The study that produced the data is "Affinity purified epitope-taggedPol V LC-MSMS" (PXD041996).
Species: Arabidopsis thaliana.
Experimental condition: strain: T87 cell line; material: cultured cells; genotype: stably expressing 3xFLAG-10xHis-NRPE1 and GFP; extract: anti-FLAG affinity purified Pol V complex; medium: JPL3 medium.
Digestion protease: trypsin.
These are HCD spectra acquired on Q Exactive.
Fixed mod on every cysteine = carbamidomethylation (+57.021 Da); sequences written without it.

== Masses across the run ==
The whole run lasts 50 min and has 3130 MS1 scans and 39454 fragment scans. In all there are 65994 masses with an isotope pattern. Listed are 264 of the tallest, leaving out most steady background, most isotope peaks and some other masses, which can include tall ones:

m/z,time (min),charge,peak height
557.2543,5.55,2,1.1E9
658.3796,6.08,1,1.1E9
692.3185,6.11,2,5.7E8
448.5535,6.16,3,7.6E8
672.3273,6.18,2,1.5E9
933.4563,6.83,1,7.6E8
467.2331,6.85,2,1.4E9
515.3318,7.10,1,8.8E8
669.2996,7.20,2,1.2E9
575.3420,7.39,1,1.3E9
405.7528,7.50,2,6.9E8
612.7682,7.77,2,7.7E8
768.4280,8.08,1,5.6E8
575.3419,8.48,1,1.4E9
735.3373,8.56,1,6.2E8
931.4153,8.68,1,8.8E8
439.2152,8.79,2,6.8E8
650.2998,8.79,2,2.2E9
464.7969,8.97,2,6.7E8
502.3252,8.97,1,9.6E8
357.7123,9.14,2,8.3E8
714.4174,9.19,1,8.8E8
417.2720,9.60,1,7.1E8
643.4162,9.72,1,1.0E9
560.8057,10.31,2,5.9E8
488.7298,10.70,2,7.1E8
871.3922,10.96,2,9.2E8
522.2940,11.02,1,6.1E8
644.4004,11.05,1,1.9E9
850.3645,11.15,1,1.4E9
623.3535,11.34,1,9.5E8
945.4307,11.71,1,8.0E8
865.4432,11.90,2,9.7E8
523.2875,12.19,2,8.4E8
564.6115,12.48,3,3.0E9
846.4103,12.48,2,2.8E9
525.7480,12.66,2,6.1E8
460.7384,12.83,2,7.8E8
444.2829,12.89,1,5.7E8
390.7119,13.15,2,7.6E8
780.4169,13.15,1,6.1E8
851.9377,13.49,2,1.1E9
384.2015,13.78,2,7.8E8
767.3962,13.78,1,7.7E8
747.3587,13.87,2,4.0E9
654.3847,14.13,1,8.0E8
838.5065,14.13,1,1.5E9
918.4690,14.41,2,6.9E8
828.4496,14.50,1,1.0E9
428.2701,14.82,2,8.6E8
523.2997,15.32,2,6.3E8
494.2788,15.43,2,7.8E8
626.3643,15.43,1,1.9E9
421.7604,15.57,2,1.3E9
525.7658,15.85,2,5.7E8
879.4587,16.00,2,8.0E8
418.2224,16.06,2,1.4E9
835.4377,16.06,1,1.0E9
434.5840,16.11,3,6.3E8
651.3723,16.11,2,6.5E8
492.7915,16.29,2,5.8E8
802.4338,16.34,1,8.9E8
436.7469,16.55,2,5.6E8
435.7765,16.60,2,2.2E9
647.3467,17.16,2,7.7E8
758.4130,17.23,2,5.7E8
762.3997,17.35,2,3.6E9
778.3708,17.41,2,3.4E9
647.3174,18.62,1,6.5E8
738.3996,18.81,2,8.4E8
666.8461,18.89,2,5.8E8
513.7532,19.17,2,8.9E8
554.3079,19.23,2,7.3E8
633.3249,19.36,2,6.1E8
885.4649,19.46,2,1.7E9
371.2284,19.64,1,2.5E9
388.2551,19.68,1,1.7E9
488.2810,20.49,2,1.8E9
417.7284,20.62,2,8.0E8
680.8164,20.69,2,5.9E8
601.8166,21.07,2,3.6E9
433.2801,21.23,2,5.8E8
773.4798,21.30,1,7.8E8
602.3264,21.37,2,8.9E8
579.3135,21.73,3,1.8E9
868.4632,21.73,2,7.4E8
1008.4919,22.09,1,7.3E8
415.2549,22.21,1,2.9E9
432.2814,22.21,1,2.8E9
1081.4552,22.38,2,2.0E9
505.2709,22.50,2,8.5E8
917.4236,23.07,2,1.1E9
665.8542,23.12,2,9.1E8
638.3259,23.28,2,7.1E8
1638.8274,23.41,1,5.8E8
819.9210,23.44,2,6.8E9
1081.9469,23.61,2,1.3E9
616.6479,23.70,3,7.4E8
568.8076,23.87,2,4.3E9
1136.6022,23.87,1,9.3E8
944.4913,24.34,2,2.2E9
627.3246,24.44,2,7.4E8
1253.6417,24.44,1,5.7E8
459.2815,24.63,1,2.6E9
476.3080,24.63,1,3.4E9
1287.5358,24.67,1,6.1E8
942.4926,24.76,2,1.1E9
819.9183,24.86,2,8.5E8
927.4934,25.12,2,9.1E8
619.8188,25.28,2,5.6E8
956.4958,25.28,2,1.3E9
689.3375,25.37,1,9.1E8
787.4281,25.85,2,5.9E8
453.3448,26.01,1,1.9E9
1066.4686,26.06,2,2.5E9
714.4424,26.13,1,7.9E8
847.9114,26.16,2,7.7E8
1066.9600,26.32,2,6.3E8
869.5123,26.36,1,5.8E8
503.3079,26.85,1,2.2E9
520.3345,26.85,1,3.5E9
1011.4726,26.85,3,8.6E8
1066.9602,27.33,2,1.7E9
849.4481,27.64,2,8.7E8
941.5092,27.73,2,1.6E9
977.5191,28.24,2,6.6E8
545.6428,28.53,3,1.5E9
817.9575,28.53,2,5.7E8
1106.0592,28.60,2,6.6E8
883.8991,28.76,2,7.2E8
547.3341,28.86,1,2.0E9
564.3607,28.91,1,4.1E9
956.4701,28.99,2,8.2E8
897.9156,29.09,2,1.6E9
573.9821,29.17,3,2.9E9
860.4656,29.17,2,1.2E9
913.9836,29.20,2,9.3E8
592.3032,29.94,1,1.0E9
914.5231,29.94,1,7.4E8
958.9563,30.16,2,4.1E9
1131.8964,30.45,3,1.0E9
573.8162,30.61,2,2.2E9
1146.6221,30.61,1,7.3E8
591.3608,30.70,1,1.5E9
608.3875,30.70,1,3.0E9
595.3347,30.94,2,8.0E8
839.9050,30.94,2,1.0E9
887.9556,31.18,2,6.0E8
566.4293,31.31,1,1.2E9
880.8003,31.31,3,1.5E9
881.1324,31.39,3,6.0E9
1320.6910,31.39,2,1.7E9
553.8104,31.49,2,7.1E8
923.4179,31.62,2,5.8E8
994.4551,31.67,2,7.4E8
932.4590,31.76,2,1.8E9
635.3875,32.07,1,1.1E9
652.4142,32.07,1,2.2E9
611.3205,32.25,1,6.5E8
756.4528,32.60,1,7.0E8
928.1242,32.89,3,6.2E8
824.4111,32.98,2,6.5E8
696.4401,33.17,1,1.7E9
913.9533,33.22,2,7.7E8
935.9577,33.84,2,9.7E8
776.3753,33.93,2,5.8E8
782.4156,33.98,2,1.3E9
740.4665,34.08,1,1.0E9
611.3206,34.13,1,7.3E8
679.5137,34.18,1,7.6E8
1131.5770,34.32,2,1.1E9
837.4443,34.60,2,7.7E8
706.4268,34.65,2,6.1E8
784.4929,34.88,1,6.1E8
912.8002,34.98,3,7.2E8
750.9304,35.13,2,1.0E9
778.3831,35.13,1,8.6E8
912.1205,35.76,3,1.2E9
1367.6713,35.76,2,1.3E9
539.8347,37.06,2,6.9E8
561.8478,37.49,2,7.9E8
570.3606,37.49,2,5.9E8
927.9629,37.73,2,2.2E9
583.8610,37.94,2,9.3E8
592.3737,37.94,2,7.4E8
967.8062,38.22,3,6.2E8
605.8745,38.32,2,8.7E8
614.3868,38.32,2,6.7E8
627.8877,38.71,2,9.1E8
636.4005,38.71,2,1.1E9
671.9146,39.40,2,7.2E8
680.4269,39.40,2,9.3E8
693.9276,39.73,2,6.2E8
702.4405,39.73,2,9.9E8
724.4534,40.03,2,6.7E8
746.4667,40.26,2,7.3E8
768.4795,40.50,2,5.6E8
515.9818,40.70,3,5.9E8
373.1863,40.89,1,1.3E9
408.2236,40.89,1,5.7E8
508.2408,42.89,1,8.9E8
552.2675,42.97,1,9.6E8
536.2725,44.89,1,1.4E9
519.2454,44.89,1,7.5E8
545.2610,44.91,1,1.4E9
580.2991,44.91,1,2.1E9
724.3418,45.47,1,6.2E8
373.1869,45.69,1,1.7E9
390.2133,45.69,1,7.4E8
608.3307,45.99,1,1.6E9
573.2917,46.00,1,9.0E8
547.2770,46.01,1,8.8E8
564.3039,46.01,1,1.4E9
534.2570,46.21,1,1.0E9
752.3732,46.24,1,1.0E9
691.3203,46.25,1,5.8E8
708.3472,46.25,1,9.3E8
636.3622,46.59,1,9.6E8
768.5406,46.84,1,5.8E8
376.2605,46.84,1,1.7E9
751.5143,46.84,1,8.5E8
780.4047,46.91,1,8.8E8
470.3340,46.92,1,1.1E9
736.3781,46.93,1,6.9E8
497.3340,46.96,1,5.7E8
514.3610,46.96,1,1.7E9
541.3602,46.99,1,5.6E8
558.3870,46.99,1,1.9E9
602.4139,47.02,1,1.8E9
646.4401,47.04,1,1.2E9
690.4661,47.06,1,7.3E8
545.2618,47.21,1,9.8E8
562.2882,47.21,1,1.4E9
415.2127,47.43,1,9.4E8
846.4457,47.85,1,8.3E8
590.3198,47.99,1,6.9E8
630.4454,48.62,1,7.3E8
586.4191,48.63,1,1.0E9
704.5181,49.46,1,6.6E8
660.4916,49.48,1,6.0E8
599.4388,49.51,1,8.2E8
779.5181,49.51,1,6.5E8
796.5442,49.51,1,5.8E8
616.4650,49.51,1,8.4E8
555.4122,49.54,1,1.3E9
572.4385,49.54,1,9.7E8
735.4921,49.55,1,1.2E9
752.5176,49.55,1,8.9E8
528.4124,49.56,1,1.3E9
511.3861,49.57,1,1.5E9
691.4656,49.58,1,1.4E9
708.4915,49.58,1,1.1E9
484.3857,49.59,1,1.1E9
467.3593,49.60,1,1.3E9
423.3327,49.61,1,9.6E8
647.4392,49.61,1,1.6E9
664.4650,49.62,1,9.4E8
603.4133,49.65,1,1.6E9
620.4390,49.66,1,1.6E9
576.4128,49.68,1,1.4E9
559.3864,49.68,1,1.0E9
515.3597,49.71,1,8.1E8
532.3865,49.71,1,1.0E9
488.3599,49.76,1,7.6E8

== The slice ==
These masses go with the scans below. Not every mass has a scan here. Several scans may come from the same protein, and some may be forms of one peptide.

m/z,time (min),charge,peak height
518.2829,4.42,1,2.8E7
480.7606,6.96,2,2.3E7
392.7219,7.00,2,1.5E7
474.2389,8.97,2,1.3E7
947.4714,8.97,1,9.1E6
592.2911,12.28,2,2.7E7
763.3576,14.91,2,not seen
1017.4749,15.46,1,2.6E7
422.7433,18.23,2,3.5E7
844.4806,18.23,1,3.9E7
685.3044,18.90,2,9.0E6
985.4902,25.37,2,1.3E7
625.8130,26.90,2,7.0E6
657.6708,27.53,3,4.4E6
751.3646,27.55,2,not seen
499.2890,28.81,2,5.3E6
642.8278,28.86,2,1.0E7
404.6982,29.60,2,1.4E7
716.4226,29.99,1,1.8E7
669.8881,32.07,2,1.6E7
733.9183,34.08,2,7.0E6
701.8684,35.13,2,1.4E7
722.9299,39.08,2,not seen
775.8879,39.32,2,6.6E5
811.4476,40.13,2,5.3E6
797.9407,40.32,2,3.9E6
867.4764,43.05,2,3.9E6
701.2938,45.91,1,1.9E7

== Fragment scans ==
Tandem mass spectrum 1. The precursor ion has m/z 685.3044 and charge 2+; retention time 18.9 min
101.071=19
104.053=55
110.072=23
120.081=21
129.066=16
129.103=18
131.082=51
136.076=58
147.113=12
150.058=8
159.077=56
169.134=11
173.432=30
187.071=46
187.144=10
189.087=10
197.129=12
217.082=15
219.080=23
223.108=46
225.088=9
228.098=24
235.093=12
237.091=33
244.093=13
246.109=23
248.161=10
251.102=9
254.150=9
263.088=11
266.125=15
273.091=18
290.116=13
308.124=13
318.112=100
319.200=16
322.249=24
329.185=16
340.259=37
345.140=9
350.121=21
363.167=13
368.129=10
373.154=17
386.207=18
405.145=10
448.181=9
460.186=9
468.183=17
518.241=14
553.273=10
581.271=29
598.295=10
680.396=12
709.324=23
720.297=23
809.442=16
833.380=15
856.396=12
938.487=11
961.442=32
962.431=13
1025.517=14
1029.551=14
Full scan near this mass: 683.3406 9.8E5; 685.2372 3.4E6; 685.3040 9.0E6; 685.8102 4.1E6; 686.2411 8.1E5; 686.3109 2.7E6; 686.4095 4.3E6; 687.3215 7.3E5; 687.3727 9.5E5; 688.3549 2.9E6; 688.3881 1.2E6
Sequence: SASYGALSDHQFS 99%
Peaks accounted for: 136.076 = Y immonium; 159.077 = b2; 131.082 = a2; 961.442 = y9; 228.098 = b3-H2O; 110.072 = H immonium; 720.297 = y6; 246.109 = b3; 120.081 = F immonium; 101.071 = Q immonium; 468.183 = SDHQ internal; 329.185 = GALS internal; 833.380 = y7; 518.241 = y4; 290.116 = SYG-H2O internal; 363.167 = y3-H2O; 308.124 = SYG internal; 448.181 = b5-H2O

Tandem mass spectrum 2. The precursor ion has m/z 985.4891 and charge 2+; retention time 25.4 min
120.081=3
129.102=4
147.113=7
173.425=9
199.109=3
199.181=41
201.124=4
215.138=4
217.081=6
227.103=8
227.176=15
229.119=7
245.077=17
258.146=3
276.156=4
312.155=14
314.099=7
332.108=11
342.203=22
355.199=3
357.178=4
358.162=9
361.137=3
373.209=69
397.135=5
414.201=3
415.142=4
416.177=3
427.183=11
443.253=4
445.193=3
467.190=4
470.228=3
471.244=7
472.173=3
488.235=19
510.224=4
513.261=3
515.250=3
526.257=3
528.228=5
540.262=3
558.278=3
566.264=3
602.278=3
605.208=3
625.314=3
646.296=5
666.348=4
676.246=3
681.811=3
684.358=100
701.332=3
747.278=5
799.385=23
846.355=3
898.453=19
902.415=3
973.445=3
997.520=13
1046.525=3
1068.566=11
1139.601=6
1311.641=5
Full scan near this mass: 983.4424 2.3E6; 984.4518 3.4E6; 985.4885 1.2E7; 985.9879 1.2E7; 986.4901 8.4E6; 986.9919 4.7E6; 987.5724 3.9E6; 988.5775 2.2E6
Sequence: IIDESTGDAAVVDPVDPEK 99%
Peaks accounted for: 684.358 = y6; 373.209 = y3; 199.181 = a2; 799.385 = y7; 342.203 = b3; 488.235 = y4; 898.453 = y8; 245.077 = DE internal; 227.176 = b2; 312.155 = VDP internal; 997.520 = y9; 427.183 = DPVD internal; 332.108 = DES internal; 1068.566 = y10; 358.162 = IDE internal; 227.103 = PE internal; 229.119 = ID internal; 314.099 = DES-H2O internal; 147.113 = y1; 471.244 = b4; 1139.601 = y11; 217.081 = ES internal; 1311.641 = y13; 443.253 = a4; 666.348 = y6-H2O; 129.102 = y1-H2O; 201.124 = ID-CO internal; 276.156 = y2; 357.178 = DAAV internal; 258.146 = y2-H2O; 361.137 = STGD internal; 445.193 = IDES internal; 470.228 = y4-H2O; 558.278 = b5; 199.109 = PE-CO internal; 355.199 = y3-H2O; 973.445 = b10; 902.415 = b9

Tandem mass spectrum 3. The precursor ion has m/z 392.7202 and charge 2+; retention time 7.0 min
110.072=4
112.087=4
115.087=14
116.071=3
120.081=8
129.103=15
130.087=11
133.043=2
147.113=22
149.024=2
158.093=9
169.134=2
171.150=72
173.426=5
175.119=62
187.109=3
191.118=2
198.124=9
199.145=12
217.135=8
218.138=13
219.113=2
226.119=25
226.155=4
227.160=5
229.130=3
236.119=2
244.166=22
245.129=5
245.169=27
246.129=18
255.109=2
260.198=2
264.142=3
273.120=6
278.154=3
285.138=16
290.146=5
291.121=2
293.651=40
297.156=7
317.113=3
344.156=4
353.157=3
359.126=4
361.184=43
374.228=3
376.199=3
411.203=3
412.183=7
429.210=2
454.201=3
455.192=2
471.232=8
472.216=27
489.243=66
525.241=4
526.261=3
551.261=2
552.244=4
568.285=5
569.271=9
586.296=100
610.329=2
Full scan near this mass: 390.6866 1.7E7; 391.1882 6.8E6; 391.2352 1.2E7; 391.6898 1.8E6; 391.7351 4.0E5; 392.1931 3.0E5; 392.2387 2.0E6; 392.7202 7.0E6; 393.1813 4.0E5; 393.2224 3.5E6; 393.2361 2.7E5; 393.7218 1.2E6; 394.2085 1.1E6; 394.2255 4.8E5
Sequence: VVPQADR 99%
Peaks accounted for: 586.296 = y5; 171.150 = a2; 489.243 = y4; 175.119 = y1; 361.184 = y3; 293.651 = y5 2+; 472.216 = y4-NH3; 226.119 = PQ internal; 285.138 = y5-NH3 2+; 199.145 = b2; 198.124 = PQ-CO internal; 569.271 = y5-NH3; 158.093 = y1-NH3; 471.232 = y4-H2O; 412.183 = PQAD internal; 297.156 = PQA internal; 273.120 = y2-NH3; 290.146 = y2; 568.285 = y5-H2O; 344.156 = y3-NH3; 112.087 = R-NH3 immonium; 236.119 = y4-H2O 2+

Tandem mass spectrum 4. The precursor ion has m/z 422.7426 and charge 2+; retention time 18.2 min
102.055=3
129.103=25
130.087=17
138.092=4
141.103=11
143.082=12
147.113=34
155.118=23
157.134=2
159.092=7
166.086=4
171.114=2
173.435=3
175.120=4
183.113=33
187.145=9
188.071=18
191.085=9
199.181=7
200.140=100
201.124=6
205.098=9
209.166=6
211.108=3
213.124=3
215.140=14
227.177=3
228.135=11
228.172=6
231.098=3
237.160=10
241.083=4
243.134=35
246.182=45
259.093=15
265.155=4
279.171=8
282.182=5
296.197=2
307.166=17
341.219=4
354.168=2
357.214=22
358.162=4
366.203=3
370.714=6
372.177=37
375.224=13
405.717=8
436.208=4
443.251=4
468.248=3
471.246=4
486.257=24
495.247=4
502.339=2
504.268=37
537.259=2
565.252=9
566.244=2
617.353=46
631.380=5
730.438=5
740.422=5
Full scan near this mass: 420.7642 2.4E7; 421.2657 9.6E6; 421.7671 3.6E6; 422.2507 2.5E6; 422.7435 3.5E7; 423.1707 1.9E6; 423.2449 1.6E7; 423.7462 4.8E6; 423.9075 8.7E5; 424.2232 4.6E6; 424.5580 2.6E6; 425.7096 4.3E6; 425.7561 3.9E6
Sequence: NLLEEVK 99%
Peaks accounted for: 200.140 = a2; 617.353 = y5; 246.182 = y2; 372.177 = LEE internal; 504.268 = y4; 243.134 = LE internal; 147.113 = y1; 129.103 = y1-H2O; 486.257 = y4-H2O; 357.214 = y3-H2O; 130.087 = y1-NH3; 259.093 = EE internal; 215.140 = LE-CO internal; 375.224 = y3; 228.135 = b2; 199.181 = LL-CO internal; 228.172 = y2-H2O; 730.438 = y6; 241.083 = EE-H2O internal; 471.246 = LEEV internal; 358.162 = EEV internal; 341.219 = b3; 102.055 = E immonium; 227.177 = LL internal; 231.098 = EE-CO internal; 211.108 = b2-NH3; 354.168 = LEE-H2O internal

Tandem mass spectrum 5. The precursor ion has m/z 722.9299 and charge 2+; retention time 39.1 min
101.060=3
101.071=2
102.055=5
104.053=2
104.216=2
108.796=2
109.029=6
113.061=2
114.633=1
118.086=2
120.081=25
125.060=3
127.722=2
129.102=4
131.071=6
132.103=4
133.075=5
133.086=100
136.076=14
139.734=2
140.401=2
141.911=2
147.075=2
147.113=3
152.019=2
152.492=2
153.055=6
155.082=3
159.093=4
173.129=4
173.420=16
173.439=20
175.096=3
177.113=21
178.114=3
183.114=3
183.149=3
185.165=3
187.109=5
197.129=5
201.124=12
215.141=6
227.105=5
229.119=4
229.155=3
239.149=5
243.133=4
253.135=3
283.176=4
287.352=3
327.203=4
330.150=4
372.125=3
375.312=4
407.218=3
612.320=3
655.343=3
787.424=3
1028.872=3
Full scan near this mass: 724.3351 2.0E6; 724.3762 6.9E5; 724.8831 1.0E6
Sequence: unidentified

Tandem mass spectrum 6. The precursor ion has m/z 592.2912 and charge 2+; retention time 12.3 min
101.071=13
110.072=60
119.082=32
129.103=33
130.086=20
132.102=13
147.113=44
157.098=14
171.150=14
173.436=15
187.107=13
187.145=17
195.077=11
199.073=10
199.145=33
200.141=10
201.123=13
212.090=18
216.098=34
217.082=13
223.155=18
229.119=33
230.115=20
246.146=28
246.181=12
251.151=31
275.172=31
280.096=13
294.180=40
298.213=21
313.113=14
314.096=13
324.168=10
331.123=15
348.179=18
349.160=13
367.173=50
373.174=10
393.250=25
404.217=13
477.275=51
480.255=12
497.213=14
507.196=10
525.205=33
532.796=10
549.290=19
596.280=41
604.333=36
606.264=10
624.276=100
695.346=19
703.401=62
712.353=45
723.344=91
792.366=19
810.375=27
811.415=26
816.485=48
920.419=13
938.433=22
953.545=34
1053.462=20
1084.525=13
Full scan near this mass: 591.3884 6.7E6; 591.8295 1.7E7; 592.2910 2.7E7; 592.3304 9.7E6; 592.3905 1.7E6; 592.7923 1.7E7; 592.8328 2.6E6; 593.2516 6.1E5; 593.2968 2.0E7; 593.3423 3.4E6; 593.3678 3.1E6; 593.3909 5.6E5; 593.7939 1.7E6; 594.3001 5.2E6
Sequence: VGSEVYSSEVK 85%
Peaks accounted for: 712.353 = y6; 147.113 = y1; 129.103 = a2; 811.415 = y7; 130.086 = y1-NH3; 549.290 = y5; 157.098 = b2; 1084.525 = y10; 246.181 = y2; 373.174 = b4

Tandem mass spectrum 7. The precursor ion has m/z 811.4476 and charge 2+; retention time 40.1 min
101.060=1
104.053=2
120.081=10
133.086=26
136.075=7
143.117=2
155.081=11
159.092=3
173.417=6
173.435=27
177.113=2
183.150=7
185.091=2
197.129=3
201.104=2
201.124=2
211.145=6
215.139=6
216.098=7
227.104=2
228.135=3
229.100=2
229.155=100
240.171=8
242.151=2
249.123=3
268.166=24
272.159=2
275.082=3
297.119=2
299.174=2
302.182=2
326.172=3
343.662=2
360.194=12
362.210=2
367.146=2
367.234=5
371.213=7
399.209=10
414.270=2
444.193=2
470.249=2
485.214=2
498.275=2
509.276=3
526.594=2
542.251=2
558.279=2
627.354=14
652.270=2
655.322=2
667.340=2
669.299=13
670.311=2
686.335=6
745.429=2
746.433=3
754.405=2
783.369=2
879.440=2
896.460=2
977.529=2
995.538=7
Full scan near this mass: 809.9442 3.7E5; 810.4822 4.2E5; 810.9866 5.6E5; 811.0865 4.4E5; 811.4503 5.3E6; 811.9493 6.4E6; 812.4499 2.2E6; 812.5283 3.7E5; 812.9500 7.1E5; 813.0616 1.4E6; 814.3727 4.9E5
Sequence: QIGINCPIVPGIMPI 98%
Peaks accounted for: 229.155 = y2; 268.166 = PGI internal; 627.354 = y6; 669.299 = b6-NH3; 360.194 = y3; 155.081 = PG internal; 399.209 = PGIM internal; 995.538 = b9; 211.145 = y2-H2O; 686.335 = b6; 367.234 = IVPG internal; 275.082 = NC internal; 228.135 = IN internal; 197.129 = VP internal; 509.276 = b5-NH3; 242.151 = b2; 896.460 = b8; 299.174 = b3; 783.369 = b7; 104.053 = M immonium; 879.440 = b8-NH3; 977.529 = b9-H2O; 201.104 = MP-CO internal; 229.100 = MP internal

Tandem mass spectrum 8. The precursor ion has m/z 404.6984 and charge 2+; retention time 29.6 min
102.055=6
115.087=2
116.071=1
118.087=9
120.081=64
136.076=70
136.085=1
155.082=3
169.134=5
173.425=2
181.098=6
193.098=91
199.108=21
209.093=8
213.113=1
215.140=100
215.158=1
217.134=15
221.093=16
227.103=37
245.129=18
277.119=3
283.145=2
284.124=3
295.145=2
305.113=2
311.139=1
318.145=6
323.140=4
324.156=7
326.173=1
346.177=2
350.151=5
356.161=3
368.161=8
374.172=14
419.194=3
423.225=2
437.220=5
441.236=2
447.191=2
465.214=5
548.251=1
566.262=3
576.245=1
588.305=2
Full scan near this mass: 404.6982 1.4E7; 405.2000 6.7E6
Sequence: GYFPEPV 95%
Peaks accounted for: 215.140 = y2; 193.098 = a2; 136.076 = Y immonium; 120.081 = F immonium; 227.103 = PE internal; 199.108 = PE-CO internal; 245.129 = FP internal; 221.093 = b2; 217.134 = FP-CO internal; 374.172 = FPE internal; 118.087 = y1; 368.161 = b3; 209.093 = PE-H2O internal; 324.156 = PEP internal; 102.055 = E immonium; 437.220 = a4; 465.214 = b4; 350.151 = b3-H2O; 356.161 = FPE-H2O internal; 423.225 = y4-H2O; 283.145 = YF-CO internal; 588.305 = y5; 441.236 = y4; 326.173 = y3-H2O; 311.139 = YF internal; 576.245 = b5-H2O

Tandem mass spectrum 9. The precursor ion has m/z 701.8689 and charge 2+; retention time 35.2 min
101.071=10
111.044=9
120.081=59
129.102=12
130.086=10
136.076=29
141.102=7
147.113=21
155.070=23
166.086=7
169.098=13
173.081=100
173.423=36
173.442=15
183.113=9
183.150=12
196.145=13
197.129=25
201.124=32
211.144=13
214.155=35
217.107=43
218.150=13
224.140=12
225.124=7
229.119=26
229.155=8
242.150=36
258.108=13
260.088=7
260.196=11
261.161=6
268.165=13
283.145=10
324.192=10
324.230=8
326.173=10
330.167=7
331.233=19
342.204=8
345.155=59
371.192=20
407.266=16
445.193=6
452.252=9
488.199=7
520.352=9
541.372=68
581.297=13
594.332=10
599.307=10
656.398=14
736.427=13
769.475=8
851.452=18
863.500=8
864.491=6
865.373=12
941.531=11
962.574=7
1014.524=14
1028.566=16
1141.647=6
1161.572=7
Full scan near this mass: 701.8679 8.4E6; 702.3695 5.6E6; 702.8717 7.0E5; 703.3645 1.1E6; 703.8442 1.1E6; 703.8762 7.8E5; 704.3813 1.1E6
Sequence: QLFYDTDIFLK 99%
Peaks accounted for: 120.081 = F immonium; 242.150 = b2; 214.155 = a2; 136.076 = Y immonium; 147.113 = y1; 851.452 = y7; 407.266 = y3; 1014.524 = y8; 736.427 = y6; 581.297 = y9 2+; 224.140 = b2-H2O; 865.373 = b7-H2O; 129.102 = y1-H2O; 260.196 = y2; 130.086 = y1-NH3; 101.071 = a1; 520.352 = y4; 225.124 = b2-NH3; 330.167 = TDI internal; 445.193 = DTDI internal

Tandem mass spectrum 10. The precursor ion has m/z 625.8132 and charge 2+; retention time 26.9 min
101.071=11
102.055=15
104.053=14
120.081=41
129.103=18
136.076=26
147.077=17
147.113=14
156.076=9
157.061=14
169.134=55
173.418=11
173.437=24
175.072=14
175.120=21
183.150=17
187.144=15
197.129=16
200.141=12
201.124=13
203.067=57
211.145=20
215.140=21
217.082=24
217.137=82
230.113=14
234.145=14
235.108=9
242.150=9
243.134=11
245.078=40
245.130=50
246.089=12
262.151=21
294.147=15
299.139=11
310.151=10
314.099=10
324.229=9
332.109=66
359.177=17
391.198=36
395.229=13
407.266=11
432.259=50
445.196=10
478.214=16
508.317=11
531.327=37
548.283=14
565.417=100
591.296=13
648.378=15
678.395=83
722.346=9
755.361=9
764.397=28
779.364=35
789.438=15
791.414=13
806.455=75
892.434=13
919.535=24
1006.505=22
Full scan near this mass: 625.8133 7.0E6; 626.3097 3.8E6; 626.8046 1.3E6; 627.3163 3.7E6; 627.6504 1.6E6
Sequence: LMNLGMIDESK 99%
Peaks accounted for: 217.137 = a2; 245.130 = b2; 779.364 = y7; 1006.505 = y9; 129.103 = y1-H2O; 359.177 = b3; 478.214 = y4; 102.055 = E immonium; 147.113 = y1; 104.053 = M immonium; 234.145 = y2; 591.296 = y5; 892.434 = y8; 722.346 = y6

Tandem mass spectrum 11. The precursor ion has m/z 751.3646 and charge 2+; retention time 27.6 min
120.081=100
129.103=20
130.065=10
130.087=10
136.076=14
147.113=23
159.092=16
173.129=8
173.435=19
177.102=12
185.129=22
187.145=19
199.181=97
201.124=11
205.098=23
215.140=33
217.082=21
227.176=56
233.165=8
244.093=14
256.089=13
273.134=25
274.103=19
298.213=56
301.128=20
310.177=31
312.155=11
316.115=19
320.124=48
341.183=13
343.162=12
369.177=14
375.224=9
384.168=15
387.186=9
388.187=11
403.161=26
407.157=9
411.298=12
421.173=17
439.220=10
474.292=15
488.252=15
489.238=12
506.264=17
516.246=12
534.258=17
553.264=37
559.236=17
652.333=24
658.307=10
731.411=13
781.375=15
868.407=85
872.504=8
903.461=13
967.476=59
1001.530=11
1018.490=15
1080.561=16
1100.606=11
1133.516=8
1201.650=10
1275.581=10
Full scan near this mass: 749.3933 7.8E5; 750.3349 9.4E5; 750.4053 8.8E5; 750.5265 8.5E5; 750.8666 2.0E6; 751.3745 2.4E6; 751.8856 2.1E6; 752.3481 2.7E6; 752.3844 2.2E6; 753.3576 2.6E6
Sequence: FGDTLVSEVNEYK via the M+1 peak 90%
Peaks accounted for: 120.081 = F immonium; 868.407 = y7; 967.476 = y8; 320.124 = b3; 553.264 = y4; 215.140 = TL internal; 310.177 = y2; 403.161 = b4-H2O; 652.333 = y5; 205.098 = b2; 147.113 = y1; 217.082 = DT internal; 129.103 = y1-H2O; 274.103 = GDT internal; 187.145 = TL-CO internal; 506.264 = a5; 534.258 = b5; 421.173 = b4; 1080.561 = y9; 781.375 = y6; 244.093 = NE internal; 136.076 = Y immonium; 177.102 = a2; 343.162 = EVN internal; 516.246 = b5-H2O; 130.087 = y1-NH3; 439.220 = y3; 407.157 = NEY internal; 387.186 = GDTL internal

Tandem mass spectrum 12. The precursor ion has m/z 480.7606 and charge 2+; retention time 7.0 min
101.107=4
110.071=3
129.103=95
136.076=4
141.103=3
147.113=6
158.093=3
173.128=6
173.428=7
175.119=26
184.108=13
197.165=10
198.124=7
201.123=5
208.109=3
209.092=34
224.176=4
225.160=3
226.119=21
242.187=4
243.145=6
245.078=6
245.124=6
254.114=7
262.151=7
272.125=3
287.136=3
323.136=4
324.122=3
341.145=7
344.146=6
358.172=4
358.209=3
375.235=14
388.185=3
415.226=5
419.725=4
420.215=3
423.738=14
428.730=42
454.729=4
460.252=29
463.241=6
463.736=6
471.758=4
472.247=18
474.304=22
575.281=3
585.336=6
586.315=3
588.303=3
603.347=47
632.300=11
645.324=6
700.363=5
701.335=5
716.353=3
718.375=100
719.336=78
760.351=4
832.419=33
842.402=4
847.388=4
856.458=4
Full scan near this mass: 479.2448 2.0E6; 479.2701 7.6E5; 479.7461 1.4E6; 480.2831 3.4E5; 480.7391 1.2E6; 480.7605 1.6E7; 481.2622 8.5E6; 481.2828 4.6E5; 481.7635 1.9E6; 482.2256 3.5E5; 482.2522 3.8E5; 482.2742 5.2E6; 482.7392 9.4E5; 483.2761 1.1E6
Sequence: KLSGDGVER 99%
Peaks accounted for: 719.336 = y7; 832.419 = y8; 460.252 = y4; 175.119 = y1; 472.247 = p-NH3 2+; 632.300 = y6; 471.758 = p-H2O 2+; 224.176 = b2-H2O; 101.107 = a1; 242.187 = b2; 158.093 = y1-NH3; 575.281 = y5; 272.125 = DGV internal; 225.160 = b2-NH3; 287.136 = y2-NH3
Apparently also in the isolation window: NKDEVISR (2+, m/z 480.76): 243.145 = b2; 262.151 = y2; 358.172 = b3; 375.235 = y3; 474.304 = y4; 603.347 = y5; 718.375 = y6

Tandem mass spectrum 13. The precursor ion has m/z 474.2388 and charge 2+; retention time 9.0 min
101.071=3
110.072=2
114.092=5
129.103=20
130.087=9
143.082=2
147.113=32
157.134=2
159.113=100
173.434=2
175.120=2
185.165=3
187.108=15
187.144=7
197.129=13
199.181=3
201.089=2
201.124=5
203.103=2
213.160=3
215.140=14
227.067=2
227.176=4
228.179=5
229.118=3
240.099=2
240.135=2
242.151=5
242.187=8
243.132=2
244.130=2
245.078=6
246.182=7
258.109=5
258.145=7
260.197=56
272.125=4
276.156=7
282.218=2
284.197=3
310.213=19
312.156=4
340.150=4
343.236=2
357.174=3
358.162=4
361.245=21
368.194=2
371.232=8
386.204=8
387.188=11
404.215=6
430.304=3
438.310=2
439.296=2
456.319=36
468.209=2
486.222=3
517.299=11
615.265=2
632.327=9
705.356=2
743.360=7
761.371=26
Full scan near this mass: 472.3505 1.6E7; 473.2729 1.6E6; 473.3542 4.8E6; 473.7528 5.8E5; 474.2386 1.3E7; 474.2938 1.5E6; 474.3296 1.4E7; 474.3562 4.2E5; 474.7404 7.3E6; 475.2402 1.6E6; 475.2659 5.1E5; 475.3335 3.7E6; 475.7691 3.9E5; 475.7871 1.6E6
Sequence: SVEDIQEK 99%
Peaks accounted for: 159.113 = a2; 147.113 = y1; 761.371 = y6; 129.103 = y1-H2O; 187.108 = b2; 387.188 = y3-NH3; 517.299 = y4; 632.327 = y5; 130.087 = y1-NH3; 386.204 = y3-H2O; 276.156 = y2; 258.145 = y2-H2O; 743.360 = y6-H2O; 404.215 = y3; 245.078 = ED internal; 258.109 = QE internal; 242.151 = IQ internal; 201.124 = VE-CO internal; 340.150 = EDI-H2O internal; 358.162 = EDI internal; 101.071 = Q immonium; 486.222 = EDIQ internal; 229.118 = VE internal; 240.099 = QE-H2O internal; 227.067 = ED-H2O internal

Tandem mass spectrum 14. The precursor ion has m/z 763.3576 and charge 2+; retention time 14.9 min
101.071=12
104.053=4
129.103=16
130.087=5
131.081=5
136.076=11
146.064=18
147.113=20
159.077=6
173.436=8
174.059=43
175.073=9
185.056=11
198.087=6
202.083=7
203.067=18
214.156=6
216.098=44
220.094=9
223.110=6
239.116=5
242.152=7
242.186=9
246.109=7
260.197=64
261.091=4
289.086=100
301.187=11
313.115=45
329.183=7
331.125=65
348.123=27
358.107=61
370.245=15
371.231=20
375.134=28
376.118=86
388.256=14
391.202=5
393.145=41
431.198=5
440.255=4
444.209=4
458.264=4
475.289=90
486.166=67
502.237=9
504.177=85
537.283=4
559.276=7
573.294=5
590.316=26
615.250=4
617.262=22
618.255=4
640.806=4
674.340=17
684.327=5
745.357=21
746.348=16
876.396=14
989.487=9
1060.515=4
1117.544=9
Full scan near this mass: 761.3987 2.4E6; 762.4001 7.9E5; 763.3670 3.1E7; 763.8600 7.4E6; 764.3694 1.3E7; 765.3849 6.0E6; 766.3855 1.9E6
Against scan 1, the neutral mass is about 156.11 Da heavier. Recurring here: that scan's b2 and b3. Shifted by that mass: scan 1's y4 to 674.340 (y5 here), y6 to 876.396 (y7 here), y7 to 989.487 (y8 here), y9 to 1117.544 (y10 here).
Sequence: SASYGALSDHQFSR 90%
Peaks accounted for: 674.340 = y5; 876.396 = y7; 101.071 = Q immonium; 136.076 = Y immonium; 989.487 = y8; 1117.544 = y10; 559.276 = y10 2+; 246.109 = b3; 159.077 = b2; 131.081 = a2; 684.327 = y12 2+; 537.283 = y4; 1060.515 = y9; 640.806 = y11 2+

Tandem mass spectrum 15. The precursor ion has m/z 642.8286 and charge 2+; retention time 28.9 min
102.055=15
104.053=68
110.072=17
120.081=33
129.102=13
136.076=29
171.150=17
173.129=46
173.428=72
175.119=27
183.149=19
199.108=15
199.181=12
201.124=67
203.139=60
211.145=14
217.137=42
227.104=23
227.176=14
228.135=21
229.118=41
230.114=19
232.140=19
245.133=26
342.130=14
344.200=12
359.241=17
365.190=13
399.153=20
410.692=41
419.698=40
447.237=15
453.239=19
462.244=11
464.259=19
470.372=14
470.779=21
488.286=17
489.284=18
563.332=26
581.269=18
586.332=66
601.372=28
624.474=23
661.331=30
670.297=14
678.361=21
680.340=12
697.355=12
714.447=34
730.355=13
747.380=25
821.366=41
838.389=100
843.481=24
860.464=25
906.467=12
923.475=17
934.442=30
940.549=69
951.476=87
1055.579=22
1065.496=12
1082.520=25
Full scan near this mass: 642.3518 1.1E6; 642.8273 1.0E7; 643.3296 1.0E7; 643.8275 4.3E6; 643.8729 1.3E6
Sequence: QVVHVDCIMLA 99%
Peaks accounted for: 838.389 = b7; 951.476 = b8; 104.053 = M immonium; 203.139 = y2; 821.366 = b7-NH3; 410.692 = b7-H2O 2+; 419.698 = b7 2+; 934.442 = b8-NH3; 661.331 = b6-NH3; 563.332 = b5; 1082.520 = b9; 228.135 = b2; 678.361 = b6; 464.259 = b4; 110.072 = H immonium; 923.475 = a8; 447.237 = b4-NH3; 1065.496 = b9-NH3

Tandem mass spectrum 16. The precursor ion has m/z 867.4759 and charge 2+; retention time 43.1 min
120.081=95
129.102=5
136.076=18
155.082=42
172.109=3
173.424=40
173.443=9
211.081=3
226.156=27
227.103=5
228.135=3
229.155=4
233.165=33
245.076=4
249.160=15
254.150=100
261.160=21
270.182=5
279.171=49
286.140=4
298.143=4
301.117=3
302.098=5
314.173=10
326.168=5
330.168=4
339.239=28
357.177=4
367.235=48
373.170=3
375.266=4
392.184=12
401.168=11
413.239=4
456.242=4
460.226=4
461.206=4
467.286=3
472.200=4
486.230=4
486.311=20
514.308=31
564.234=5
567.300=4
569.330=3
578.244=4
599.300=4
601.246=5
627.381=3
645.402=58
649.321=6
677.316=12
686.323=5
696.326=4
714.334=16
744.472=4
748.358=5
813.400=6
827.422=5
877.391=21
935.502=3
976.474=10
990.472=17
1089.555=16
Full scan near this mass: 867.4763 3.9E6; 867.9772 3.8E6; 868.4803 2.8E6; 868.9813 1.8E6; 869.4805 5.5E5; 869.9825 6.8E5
Sequence: YIDEGVAELVPGVLFI 99%
Peaks accounted for: 254.150 = VPG internal; 120.081 = F immonium; 645.402 = y6; 279.171 = y2; 367.235 = LVPG internal; 514.308 = PGVLF internal; 877.391 = b8; 261.160 = y2-H2O; 136.076 = Y immonium; 990.472 = b9; 1089.555 = b10; 249.160 = a2; 677.316 = b6; 392.184 = b3; 401.168 = DEGV internal; 314.173 = AEL internal; 649.321 = a6; 748.358 = b7; 302.098 = DEG internal; 270.182 = GVL internal; 286.140 = EGV internal; 413.239 = VAEL internal; 744.472 = y7; 578.244 = b5; 357.177 = EGVA internal; 228.135 = GVA internal

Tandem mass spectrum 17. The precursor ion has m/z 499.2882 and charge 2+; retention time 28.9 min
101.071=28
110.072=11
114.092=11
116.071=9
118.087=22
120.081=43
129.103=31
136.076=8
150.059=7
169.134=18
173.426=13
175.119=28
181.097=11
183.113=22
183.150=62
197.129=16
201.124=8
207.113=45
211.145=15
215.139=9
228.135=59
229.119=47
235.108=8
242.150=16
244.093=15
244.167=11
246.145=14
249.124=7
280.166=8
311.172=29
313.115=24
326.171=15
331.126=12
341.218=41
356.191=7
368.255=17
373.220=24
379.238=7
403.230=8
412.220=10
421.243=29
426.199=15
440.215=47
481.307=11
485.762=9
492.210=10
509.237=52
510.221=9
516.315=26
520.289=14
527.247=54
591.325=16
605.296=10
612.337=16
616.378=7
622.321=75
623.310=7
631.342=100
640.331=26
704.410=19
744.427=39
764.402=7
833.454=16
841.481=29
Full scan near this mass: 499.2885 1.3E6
Sequence: GVPIDLLDR 99%
Peaks accounted for: 631.342 = y5; 744.427 = y6; 129.103 = a2; 421.243 = y7 2+; 841.481 = y7; 175.119 = y1; 516.315 = y4; 326.171 = PID internal; 403.230 = y3

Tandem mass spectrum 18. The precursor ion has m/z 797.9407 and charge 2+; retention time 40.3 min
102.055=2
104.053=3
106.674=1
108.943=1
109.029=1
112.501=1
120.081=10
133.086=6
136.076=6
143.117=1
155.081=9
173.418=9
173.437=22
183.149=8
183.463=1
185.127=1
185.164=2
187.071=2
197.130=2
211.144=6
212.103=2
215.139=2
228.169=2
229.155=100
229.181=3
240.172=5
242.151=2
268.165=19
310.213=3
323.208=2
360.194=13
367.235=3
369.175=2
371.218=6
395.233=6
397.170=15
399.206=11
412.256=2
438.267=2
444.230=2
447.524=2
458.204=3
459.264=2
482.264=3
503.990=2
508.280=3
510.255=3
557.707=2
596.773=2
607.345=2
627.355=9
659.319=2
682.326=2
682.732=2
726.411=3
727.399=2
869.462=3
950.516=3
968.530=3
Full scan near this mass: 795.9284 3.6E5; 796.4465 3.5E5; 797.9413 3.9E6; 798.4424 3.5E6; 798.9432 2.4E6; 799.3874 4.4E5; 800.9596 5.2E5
Sequence: QIGISCPIVPGIMPI 99%
Peaks accounted for: 229.155 = y2; 268.165 = PGI internal; 360.194 = y3; 399.206 = PGIM internal; 155.081 = PG internal; 627.355 = y6; 211.144 = y2-H2O; 395.233 = b4-NH3; 310.213 = PIV internal; 950.516 = b9-H2O; 869.462 = b8; 482.264 = b5-NH3; 367.235 = IVPG internal; 968.530 = b9; 104.053 = M immonium; 458.204 = ISCP internal; 412.256 = b4; 659.319 = b6; 197.130 = VP internal; 242.151 = b2

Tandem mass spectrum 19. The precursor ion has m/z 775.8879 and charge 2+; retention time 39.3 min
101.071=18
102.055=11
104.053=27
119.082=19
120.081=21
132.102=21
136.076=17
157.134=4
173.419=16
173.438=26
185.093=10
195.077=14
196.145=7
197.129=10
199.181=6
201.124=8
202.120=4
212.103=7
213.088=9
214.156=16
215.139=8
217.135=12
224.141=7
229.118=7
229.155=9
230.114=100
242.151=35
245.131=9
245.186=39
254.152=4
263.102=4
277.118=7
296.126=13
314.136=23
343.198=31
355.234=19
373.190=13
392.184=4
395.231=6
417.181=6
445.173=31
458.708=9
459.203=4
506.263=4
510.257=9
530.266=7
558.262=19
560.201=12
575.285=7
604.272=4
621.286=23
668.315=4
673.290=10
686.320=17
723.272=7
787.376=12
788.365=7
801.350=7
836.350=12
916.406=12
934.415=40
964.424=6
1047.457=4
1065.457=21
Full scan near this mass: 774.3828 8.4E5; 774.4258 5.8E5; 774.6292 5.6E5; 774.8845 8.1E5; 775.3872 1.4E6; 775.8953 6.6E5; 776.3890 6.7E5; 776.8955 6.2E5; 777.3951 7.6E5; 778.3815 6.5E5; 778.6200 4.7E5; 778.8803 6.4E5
Sequence: TQIYDPSEMIQII 90%
Peaks accounted for: 230.114 = b2; 934.415 = b8; 245.186 = y2; 242.151 = QI internal; 445.173 = PSEM internal; 343.198 = b3; 104.053 = M immonium; 621.286 = b5; 314.136 = PSE internal; 1065.457 = b9; 132.102 = y1; 355.234 = y3-H2O; 558.262 = PSEMI internal; 101.071 = Q immonium; 686.320 = PSEMIQ internal; 136.076 = Y immonium; 214.156 = QI-CO internal; 296.126 = PSE-H2O internal; 373.190 = MIQ internal; 217.135 = MI-CO internal; 916.406 = b8-H2O; 102.055 = E immonium; 185.093 = PS internal; 245.131 = MI internal; 213.088 = b2-NH3; 212.103 = b2-H2O; 506.263 = b4; 392.184 = IYD internal; 202.120 = a2

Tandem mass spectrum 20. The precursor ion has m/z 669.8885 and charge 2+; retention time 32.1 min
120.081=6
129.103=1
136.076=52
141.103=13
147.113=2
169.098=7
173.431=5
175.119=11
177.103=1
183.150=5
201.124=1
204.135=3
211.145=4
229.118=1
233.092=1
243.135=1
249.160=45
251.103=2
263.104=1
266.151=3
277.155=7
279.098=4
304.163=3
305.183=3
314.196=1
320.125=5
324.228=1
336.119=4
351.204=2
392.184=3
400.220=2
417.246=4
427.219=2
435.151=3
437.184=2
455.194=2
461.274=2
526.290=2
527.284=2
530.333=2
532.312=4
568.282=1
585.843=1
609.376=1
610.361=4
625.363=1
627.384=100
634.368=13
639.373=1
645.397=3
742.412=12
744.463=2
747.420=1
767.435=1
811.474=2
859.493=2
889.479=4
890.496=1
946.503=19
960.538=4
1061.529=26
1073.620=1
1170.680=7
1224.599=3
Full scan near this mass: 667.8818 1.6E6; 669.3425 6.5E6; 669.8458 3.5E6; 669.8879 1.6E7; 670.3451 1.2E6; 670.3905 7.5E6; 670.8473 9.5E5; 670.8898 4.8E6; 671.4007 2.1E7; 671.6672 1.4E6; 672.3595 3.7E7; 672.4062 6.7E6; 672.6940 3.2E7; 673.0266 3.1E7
Sequence: APPLTDVIAGVTGK 99%
Peaks accounted for: 627.384 = y7-H2O; 141.103 = a2; 634.368 = y13 2+; 1170.680 = y12; 169.098 = b2; 960.538 = y10; 532.312 = y6; 305.183 = y3; 645.397 = y7; 204.135 = y2; 266.151 = b3; 461.274 = y5; 526.290 = PLTDV internal; 859.493 = y9; 744.463 = y8; 427.219 = PLTD internal; 147.113 = y1; 625.363 = y13-H2O 2+; 314.196 = y7-H2O 2+; 129.103 = y1-H2O; 639.373 = PLTDVI internal; 585.843 = y12 2+; 1073.620 = y11

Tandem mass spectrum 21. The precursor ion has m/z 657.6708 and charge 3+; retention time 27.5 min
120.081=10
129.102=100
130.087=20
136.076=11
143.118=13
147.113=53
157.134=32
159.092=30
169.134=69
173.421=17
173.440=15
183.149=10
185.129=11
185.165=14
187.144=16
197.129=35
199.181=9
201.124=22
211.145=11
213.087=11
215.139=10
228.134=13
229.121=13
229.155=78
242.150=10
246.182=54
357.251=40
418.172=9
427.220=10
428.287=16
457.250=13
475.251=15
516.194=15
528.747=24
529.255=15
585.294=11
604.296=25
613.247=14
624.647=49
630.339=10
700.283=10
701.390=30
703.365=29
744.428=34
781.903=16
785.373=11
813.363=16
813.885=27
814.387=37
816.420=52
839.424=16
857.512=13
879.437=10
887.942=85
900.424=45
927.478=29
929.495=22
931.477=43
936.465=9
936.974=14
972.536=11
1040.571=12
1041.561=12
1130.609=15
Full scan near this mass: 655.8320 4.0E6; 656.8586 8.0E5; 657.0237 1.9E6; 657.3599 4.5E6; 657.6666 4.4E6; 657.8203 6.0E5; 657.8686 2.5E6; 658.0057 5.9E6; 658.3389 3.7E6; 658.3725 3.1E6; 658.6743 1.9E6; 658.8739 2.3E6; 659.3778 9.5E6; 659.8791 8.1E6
Sequence: VPPDSTDSLKDIVENDVK 99%
Peaks accounted for: 129.102 = y1-H2O; 887.942 = y16 2+; 229.155 = y2-NH3; 169.134 = a2; 246.182 = y2; 147.113 = y1; 624.647 = y17 3+; 931.477 = y8; 197.129 = b2; 703.365 = y6; 604.296 = y5; 201.124 = SL internal; 130.087 = y1-NH3; 781.903 = y14 2+; 516.194 = PDSTD internal; 475.251 = y4; 613.247 = PPDSTD internal; 936.974 = y17 2+ M+1; 229.121 = DI internal; 1041.561 = y9-H2O; 213.087 = PD internal; 879.437 = y16-NH3 2+; 936.465 = y17 2+

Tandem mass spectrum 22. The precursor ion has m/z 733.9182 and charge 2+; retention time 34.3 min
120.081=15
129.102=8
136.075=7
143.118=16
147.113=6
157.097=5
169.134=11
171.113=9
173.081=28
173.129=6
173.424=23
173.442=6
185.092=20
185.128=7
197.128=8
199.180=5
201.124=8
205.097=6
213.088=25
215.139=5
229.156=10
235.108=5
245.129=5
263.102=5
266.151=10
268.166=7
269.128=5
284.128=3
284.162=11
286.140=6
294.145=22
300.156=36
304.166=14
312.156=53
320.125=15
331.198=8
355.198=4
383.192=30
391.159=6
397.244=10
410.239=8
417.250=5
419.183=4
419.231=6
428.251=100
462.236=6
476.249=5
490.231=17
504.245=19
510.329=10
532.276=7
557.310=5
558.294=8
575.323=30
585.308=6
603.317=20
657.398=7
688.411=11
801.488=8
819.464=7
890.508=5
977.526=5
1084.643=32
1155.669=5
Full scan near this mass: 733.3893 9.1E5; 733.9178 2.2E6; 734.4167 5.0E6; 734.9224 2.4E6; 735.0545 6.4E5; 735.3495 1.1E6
Sequence: DPVAPSVLLFPPSK 99%
Peaks accounted for: 428.251 = y4; 312.156 = b3; 1084.643 = y10; 575.323 = y5; 383.192 = b4; 213.088 = b2; 294.145 = b3-H2O; 185.092 = a2; 143.118 = VA-CO internal; 120.081 = F immonium; 284.162 = a3; 688.411 = y6; 169.134 = PV-CO internal; 510.329 = PSVLL internal; 397.244 = PSVL internal; 171.113 = VA internal; 410.239 = y4-H2O; 558.294 = y5-NH3; 801.488 = y7; 331.198 = y3; 129.102 = y1-H2O; 197.128 = PV internal; 657.398 = PSVLLF internal; 268.166 = PVA internal; 462.236 = b5-H2O; 147.113 = y1; 245.129 = FP internal; 1155.669 = y11; 557.310 = y5-H2O; 355.198 = a4

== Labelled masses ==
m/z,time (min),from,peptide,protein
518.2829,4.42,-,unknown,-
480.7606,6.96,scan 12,KLSGDGVER,OMT1
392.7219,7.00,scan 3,VVPQADR,CPN10-2 (or a close relative)
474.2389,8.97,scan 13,SVEDIQEK,MTHFR2
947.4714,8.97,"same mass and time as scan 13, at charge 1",SVEDIQEK,MTHFR2
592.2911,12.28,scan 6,VGSEVYSSEVK,RIN1
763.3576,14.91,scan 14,SASYGALSDHQFSR,MTHFR2
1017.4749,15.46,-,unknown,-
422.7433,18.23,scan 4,NLLEEVK,MTHFR2
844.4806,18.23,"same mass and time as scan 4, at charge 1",NLLEEVK,MTHFR2
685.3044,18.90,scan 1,SASYGALSDHQFS,MTHFR2
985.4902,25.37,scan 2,IIDESTGDAAVVDPVDPEK,GLX2-2
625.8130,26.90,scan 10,LMNLGMIDESK,MTHFR2
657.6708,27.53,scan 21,VPPDSTDSLKDIVENDVK,GRXS15
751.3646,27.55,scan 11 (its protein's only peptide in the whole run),FGDTLVSEVNEYK via the M+1 peak,SSL11 (rests on one peptide)
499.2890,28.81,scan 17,GVPIDLLDR,RIN1
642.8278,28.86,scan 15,QVVHVDCIMLA,OMT1
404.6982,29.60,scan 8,GYFPEPV,-
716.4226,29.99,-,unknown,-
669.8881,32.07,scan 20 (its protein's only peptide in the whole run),APPLTDVIAGVTGK,Fiber protein Fb11 (A0A654F3S4) (rests on one peptide)
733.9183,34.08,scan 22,DPVAPSVLLFPPSK,-
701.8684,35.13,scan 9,QLFYDTDIFLK,MTHFR2 (or a close relative)
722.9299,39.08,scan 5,unknown,-
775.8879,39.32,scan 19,TQIYDPSEMIQII,RIN1
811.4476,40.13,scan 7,QIGINCPIVPGIMPI,a variant or close relative of MTHFR2
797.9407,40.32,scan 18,QIGISCPIVPGIMPI,MTHFR2
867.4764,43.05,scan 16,YIDEGVAELVPGVLFI,RIN1
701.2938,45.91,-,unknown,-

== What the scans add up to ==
- Scans 1, 4, 7, 9, 10, 13, 14 and 18: 8 peptides of Methylenetetrahydrofolate reductase (NADH) 2 (MTHFR2, O80585) or of its close relatives.
- Scans 6, 16, 17 and 19: 4 peptides of RuvB-like protein 1 (RIN1, Q9FMR9). These scans cover residues 100-110, 289-304, 351-359 and 365-377 of its 458 residues.
- Scans 12 and 15: 2 peptides of Flavone 3'-O-methyltransferase 1 (OMT1, Q9FK25). These scans cover residues 94-102 and 310-320 of its 363 residues.